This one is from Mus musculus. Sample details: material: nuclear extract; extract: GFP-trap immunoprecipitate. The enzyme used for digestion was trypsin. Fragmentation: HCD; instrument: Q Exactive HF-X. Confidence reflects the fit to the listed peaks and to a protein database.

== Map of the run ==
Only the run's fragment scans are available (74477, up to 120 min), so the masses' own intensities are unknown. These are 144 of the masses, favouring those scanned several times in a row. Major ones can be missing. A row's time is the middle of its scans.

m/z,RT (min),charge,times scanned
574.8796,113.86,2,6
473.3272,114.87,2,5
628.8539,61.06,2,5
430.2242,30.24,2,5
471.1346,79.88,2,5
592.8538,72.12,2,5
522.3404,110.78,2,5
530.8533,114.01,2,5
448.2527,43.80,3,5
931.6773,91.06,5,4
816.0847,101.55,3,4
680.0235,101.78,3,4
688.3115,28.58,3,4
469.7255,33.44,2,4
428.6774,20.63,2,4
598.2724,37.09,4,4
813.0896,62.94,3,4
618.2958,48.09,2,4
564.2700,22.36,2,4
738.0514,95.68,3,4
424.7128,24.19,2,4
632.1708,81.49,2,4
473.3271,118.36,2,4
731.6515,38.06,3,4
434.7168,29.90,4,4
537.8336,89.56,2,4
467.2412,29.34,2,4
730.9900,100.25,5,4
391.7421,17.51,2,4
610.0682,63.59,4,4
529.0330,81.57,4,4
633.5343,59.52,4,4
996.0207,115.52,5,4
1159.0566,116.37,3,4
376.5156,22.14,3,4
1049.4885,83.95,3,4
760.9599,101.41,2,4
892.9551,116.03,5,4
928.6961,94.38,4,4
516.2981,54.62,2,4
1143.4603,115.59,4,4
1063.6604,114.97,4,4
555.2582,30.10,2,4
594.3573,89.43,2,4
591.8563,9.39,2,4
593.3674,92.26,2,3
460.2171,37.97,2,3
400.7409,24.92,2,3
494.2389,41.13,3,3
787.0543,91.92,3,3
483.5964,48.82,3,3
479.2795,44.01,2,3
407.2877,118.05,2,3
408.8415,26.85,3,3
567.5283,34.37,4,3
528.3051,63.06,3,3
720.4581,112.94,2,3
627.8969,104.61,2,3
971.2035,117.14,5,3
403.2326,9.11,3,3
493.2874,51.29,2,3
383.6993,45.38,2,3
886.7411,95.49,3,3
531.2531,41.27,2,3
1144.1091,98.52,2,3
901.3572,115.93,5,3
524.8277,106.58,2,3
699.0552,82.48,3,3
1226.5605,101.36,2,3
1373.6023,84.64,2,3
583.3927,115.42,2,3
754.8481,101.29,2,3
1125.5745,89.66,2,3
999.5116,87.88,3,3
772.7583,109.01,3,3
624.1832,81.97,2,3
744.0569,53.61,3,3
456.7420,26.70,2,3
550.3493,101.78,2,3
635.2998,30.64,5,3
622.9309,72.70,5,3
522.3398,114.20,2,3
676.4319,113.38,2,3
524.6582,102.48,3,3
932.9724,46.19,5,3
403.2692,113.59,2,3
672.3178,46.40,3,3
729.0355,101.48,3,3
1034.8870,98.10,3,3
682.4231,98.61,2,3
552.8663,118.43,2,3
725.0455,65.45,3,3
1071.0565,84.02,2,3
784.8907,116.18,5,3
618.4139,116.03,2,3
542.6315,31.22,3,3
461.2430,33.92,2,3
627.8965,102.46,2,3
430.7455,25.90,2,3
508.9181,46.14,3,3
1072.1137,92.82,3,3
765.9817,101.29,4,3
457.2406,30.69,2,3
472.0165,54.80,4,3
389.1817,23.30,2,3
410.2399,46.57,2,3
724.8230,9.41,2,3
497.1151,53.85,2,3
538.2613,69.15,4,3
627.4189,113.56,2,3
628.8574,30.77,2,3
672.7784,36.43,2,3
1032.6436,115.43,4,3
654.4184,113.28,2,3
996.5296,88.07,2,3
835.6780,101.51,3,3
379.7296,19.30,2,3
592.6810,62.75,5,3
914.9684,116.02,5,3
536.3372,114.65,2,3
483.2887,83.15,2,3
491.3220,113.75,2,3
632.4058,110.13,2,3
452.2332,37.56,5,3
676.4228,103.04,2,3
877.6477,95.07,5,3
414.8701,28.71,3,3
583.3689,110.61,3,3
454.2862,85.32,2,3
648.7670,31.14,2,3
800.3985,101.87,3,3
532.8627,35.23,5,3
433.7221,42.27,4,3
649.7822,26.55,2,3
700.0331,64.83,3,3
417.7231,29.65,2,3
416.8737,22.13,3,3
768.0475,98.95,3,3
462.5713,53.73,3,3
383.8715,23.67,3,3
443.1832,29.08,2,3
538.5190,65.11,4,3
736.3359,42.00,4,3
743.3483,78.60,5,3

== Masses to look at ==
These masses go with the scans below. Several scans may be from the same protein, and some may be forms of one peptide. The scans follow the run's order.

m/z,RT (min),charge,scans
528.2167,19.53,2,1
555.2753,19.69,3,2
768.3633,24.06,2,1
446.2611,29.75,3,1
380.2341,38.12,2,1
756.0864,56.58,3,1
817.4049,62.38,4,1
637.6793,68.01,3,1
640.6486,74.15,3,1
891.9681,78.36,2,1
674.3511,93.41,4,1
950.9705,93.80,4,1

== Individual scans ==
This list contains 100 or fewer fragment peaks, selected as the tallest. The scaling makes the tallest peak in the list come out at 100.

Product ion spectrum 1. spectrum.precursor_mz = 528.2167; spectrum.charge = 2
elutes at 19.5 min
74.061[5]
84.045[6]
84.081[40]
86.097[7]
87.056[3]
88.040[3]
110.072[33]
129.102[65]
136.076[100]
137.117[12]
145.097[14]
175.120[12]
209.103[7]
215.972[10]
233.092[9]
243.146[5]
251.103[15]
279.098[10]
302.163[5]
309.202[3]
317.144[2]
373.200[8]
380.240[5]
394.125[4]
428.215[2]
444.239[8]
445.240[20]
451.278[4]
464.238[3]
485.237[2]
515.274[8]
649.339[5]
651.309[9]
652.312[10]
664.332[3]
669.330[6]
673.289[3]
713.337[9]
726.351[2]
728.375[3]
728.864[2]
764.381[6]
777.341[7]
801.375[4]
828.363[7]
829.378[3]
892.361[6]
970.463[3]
Putative IDs:
1. YDDM[Oxidation]ASAMK[Label:13C(6)15N(2)] (tentative)
2. YDDMASAM[Oxidation]K[Label:13C(6)15N(2)] (speculative)
Same sequence; the site is what is uncertain.
Source protein: 14-3-3 protein eta (Ywhah, P68510), if the peptide is right
Fragment assignments (first sequence): 136.076: imm. Y, 251.103: a2, 137.117: y1-18, 279.098: b2, 713.337: y7-64, 515.274: y5, 444.239: y4, 828.363: y8-64, 777.341: y7, 892.361: y8, 394.125: b3, 88.040: imm. D

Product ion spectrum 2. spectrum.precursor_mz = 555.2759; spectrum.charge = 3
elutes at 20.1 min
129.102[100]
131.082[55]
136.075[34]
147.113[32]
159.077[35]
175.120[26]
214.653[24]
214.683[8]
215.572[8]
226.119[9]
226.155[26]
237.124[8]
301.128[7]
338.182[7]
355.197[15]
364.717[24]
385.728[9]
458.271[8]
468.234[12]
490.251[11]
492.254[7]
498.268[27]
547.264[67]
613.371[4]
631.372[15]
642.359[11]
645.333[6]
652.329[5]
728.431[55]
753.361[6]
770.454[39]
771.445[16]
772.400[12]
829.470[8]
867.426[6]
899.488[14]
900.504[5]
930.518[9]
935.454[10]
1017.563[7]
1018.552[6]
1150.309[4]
Putative IDs:
1. SATDGNTSTTPPTSAKK (firm)
Source protein: Cullin-4B (Cul4b, A2A432)
Fragment assignments: 129.102: y1-18, 728.431: y7, 131.082: a2, 159.077: b2, 147.113: y1, 364.717: y7(2+), 631.372: y6, 930.518: y9, 829.470: y8, 1017.563: y10, 753.361: y15(2+), 645.333: y13(2+), 613.371: y6-18

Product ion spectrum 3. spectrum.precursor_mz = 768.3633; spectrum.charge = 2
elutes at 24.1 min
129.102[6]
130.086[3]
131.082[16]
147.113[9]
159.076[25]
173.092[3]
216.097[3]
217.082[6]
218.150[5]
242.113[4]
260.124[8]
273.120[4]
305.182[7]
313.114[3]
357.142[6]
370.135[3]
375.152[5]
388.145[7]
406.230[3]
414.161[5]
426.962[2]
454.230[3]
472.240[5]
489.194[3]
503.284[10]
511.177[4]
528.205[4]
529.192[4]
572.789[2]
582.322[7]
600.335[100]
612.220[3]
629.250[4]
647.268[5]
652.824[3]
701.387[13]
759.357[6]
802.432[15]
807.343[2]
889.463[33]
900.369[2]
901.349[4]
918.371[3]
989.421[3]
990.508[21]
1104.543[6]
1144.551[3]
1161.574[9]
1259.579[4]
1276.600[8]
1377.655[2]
Against scan 2, this peptide measures about 128.09 Da lighter. Recurring here: scan 2's b2 and y1. Moved by the same mass: that scan's y6 to 503.284 (y5 here), y7 to 600.335 (y6 here), y8 to 701.387 (y7 here), y9 to 802.432 (y8 here), y10 to 889.463 (y9 here).
Putative IDs:
1. SATDGNTSTTPPTSAK (firm)
Source protein: Cullin-4B (Cul4b, A2A432)
Fragment assignments: 600.335: y6, 889.463: y9, 159.076: b2, 990.508: y10, 131.082: a2, 802.432: y8, 701.387: y7, 503.284: y5, 1161.574: y12, 147.113: y1, 1276.600: y13, 260.124: b3, 388.145: internal TDGN, 582.322: y6-18, 305.182: y3, 759.357: precursor-18(2+), 217.082: internal TD, 129.102: y1-18, 357.142: b4-18, 218.150: y2, 414.161: b5-18, 375.152: b4, 647.268: b7, 629.250: b7-18, 1259.579: y13-17, 529.192: b6-17, 273.120: internal GNT, 242.113: b3-18, 528.205: b6-18, 130.086: y1-17, 406.230: y4, 216.097: internal NT, 173.092: internal AT, 454.230: internal PPTSA, 1144.551: y12-17, 1377.655: y14

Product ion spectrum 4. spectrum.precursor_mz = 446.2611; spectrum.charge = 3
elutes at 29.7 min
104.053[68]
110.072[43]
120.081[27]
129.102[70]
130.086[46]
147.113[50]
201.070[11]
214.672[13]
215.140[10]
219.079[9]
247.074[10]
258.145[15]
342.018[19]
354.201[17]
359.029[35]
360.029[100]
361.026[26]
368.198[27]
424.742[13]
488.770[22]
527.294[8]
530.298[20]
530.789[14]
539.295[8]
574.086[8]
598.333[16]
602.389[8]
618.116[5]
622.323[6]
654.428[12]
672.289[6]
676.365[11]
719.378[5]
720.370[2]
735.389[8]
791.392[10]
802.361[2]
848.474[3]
Putative IDs:
1. RELQAHIQTLK (firm)
Source protein: OTU domain-containing protein 6A (Otud6a, Q6IE21)
Fragment assignments: 129.102: y1-18, 147.113: y1, 130.086: y1-17, 110.072: imm. H, 368.198: b6(2+), 488.770: b8(2+), 598.333: b5, 424.742: b7(2+), 539.295: b9(2+), 735.389: b6, 527.294: b4, 602.389: y5, 848.474: b7

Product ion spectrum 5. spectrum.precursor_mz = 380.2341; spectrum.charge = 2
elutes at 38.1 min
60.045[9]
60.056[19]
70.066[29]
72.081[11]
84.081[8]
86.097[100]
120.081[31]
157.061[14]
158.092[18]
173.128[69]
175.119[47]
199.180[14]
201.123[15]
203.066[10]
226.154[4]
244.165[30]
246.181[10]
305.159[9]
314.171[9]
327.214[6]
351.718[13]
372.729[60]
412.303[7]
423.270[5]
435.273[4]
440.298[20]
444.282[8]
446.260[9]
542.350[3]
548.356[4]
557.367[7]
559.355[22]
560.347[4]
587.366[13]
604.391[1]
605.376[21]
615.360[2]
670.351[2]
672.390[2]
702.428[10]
Putative IDs: not identified

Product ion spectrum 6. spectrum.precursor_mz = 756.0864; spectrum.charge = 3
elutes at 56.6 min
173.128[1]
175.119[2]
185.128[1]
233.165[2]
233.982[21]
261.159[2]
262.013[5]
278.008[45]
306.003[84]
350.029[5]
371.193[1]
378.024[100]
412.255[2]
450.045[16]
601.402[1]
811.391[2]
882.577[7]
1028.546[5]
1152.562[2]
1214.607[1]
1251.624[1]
Putative IDs: unidentified

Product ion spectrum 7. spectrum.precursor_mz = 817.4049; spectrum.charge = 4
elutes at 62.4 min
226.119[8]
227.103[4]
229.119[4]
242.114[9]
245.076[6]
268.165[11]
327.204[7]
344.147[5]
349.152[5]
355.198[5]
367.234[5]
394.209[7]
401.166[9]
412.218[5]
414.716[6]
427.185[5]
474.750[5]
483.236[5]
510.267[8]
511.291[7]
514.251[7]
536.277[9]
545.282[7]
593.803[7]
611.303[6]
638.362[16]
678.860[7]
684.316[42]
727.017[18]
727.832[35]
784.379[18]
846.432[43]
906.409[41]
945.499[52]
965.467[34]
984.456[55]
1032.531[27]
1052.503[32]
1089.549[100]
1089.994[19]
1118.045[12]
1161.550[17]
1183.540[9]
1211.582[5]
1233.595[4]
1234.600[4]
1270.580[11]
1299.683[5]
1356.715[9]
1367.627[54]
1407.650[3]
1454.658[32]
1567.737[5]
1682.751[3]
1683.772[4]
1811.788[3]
Putative IDs:
1. TTGTRETVVSGPLGVEDISPSMSPDDKSFTR (firm)
Source protein: TP53-binding protein 1 (Tp53bp1, P70399)
Fragment assignments: 1089.549: b11, 984.456: y18(2+), 1367.627: y12, 945.499: b9, 846.432: b8, 684.316: y12(2+), 906.409: y16(2+), 727.832: y13(2+), 965.467: y8, 1052.503: y9, 1454.658: y13, 1032.531: b10, 784.379: y14(2+), 1161.550: y22(2+), 638.362: y5, 1118.045: y21(2+), 1270.580: y11, 268.165: internal GPL, 1183.540: y10, 401.166: internal GVED, 536.277: b11-18(2+), 242.114: b3-18, 1356.715: b14, 510.267: y4, 593.803: b12(2+), 678.860: b14(2+), 545.282: b11(2+), 611.303: internal PLGVED, 245.076: internal ED, 414.716: b8-18(2+), 344.147: internal VED, 1567.737: y14, 1299.683: b13, 355.198: internal SGPL, 367.234: internal PLGV, 483.236: y8(2+), 229.119: internal VE, 1682.751: y15

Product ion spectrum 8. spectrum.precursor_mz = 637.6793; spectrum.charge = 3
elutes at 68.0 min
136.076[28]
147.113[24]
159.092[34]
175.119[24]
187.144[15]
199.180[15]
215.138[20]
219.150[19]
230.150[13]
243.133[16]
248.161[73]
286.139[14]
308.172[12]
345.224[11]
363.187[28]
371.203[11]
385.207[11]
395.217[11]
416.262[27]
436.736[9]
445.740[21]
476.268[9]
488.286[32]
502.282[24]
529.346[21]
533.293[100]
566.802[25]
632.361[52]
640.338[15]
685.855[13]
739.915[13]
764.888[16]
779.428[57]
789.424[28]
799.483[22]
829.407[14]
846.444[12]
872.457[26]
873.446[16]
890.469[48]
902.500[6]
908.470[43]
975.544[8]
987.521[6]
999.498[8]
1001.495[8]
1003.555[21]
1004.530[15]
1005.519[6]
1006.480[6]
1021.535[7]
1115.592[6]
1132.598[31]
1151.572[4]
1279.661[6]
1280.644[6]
Putative IDs:
1. KLRFEDTLEFVGIDTK (firm)
Source protein: Cullin-4B (Cul4b, A2A432)
Fragment assignments: 533.293: y5, 248.161: y2, 779.428: y7, 632.361: y6, 890.469: b7, 908.470: y8, 1132.598: b9, 789.424: b6, 363.187: y3, 872.457: b7-18, 566.802: b9(2+), 147.113: y1, 502.282: b8(2+), 445.740: b7(2+), 1003.555: b8, 215.138: internal TL, 243.133: internal LE, 873.446: b7-17, 1004.530: y9-17, 187.144: internal TL-28, 640.338: b10(2+), 286.139: internal GID, 230.150: y2-18, 308.172: y6-17(2+), 395.217: b6(2+), 385.207: internal VGID, 476.268: y4, 436.736: b7-18(2+), 1279.661: b10

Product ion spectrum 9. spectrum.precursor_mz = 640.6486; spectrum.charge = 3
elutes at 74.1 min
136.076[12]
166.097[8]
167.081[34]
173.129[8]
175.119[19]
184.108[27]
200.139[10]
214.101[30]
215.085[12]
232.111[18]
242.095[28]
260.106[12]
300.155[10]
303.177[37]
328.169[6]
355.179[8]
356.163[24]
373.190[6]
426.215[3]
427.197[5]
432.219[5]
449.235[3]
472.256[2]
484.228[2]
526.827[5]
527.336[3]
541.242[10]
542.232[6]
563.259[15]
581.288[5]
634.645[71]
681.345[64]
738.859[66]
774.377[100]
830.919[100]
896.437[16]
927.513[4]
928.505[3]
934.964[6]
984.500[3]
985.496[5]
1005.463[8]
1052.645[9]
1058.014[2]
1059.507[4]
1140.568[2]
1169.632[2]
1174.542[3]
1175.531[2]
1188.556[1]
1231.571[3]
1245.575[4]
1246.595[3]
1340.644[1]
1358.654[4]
Putative IDs:
1. QMLADISRLEAEMEQR (firm)
Source protein: OTU domain-containing protein 6A (Otud6a, Q6IE21)
Fragment assignments: 830.919: y14(2+), 774.377: y13(2+), 634.645: precursor-18(3+), 738.859: y12(2+), 681.345: y11(2+), 303.177: y2, 242.095: b2-18, 356.163: b3-17, 175.119: y1, 232.111: a2, 896.437: y15(2+), 563.259: y4, 260.106: b2, 300.155: internal LAD, 541.242: b5-18, 1005.463: y8, 355.179: b3-18, 373.190: b3, 542.232: b5-17, 427.197: b4-17, 581.288: y9(2+), 432.219: y3, 426.215: b4-18, 1231.571: y10-17, 449.235: b8-18(2+), 1140.568: b10-17, 1340.644: b12-17

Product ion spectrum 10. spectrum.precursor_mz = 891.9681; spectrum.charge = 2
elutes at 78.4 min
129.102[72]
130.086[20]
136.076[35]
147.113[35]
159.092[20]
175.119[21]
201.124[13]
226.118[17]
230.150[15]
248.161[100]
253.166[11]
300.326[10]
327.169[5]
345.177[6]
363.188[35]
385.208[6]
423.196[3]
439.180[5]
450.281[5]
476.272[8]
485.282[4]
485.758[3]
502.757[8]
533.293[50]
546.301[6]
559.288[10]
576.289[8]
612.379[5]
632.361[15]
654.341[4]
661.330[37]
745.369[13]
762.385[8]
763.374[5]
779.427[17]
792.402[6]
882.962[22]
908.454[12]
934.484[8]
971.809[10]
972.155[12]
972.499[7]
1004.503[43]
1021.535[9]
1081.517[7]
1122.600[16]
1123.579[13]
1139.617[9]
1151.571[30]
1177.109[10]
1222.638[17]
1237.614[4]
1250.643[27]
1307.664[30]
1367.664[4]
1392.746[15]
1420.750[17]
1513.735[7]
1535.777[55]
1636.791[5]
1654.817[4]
Compared with scan 8, this peptide measures about 128.09 Da lighter. Shared peaks include scan 8's y1, y2, y3, y4, y5, y6 and y7. Moved by the same mass, divided by the ion's charge: scan 8's b6 to 661.330 (b5 here), b7 to 762.385 (b6 here), b9 to 1004.503 (b8 here), b9(2+) to 502.757 (b8(2+) here), b10 to 1151.571 (b9 here).
Putative IDs:
1. LRFEDTLEFVGIDTK (firm)
Source protein: Cullin-4B (Cul4b, A2A432)
Fragment assignments: 248.161: y2, 129.102: y1-18, 1535.777: b13, 533.293: y5, 1004.503: b8, 661.330: b5, 147.113: y1, 363.188: y3, 1151.571: b9, 1307.664: b11, 1250.643: b10, 882.962: precursor-18(2+), 130.086: y1-17, 779.427: y7, 1420.750: b12, 1122.600: y10, 230.150: y2-18, 1392.746: a12, 632.361: y6, 1123.579: a9, 253.166: b2-17, 762.385: b6, 476.272: y4, 576.289: b9(2+), 502.757: b8(2+), 1513.735: y13, 546.301: b4, 385.208: internal VGID, 345.177: y3-18, 654.341: b11(2+)

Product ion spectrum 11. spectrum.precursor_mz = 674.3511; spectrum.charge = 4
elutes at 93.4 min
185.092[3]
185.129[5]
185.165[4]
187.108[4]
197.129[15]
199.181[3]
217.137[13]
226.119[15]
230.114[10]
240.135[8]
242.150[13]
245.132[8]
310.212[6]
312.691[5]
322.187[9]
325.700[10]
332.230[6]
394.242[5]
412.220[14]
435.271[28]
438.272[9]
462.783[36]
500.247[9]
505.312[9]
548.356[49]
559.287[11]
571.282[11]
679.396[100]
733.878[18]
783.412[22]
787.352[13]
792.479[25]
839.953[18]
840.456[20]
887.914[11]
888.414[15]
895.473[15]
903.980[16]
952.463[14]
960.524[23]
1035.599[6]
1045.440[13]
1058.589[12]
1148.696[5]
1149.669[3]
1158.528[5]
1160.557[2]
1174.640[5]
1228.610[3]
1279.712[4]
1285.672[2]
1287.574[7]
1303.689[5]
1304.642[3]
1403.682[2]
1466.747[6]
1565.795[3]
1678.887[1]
Putative IDs:
1. AGNKEATDEELEKMLDKIMIIFR (firm)
Source protein: Cullin-4B (Cul4b, A2A432)
Fragment assignments: 679.396: y5, 548.356: y4, 435.271: y3, 792.479: y6, 888.414: b16(2+) isotope, 1045.440: b10, 217.137: internal ML-28, 787.352: b8, 887.914: b16(2+), 571.282: b6, 500.247: b5, 322.187: y2, 245.132: internal ML, 1287.574: b12, 1035.599: y8, 1148.696: y9, 1158.528: b11, 1279.712: y10
Likely interfering peptide: TGAFSIPVIQIVYETLKDQQEGKK/4 at m/z 673.87, with 230.114: b3, 332.230: y3, 1174.640: y10, 1303.689: y11, 1466.747: y12

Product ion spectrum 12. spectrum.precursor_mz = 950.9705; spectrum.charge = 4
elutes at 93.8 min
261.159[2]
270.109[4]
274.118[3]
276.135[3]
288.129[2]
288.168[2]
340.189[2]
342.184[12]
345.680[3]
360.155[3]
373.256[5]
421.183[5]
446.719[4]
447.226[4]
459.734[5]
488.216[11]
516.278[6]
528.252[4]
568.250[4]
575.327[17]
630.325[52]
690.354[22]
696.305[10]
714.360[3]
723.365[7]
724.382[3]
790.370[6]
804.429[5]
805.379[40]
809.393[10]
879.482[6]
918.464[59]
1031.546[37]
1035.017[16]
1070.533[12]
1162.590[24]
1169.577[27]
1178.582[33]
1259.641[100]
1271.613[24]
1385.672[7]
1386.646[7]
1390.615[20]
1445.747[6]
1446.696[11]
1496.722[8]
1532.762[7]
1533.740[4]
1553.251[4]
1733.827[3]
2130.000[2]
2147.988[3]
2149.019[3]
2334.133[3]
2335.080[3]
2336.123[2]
Putative IDs: no reliable match

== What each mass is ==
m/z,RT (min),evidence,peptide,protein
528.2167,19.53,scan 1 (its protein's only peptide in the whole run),YDDM[Oxidation]ASAMK[Label:13C(6)15N(2)] (only a guess),"Ywhah, if the peptide is right (rests on one peptide)"
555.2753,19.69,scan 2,SATDGNTSTTPPTSAKK,Cul4b
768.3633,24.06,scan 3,SATDGNTSTTPPTSAK,Cul4b
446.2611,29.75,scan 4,RELQAHIQTLK,Otud6a
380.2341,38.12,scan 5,unknown,-
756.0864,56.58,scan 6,unknown,-
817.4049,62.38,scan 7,TTGTRETVVSGPLGVEDISPSMSPDDKSFTR,Tp53bp1
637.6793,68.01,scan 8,KLRFEDTLEFVGIDTK,Cul4b
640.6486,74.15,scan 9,QMLADISRLEAEMEQR,Otud6a
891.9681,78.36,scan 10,LRFEDTLEFVGIDTK,Cul4b
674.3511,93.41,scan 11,AGNKEATDEELEKMLDKIMIIFR,Cul4b
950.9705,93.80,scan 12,unknown,-

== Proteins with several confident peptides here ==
- Scans 2, 3, 8, 10 and 11: 5 peptides of Cullin-4B (Cul4b, A2A432). These scans cover residues 97-113, 172-187 and 630-652 of its 970 residues.
- Scans 4 and 9: 2 peptides of OTU domain-containing protein 6A (Otud6a, Q6IE21). These scans cover residues 20-30 and 43-58 of its 290 residues.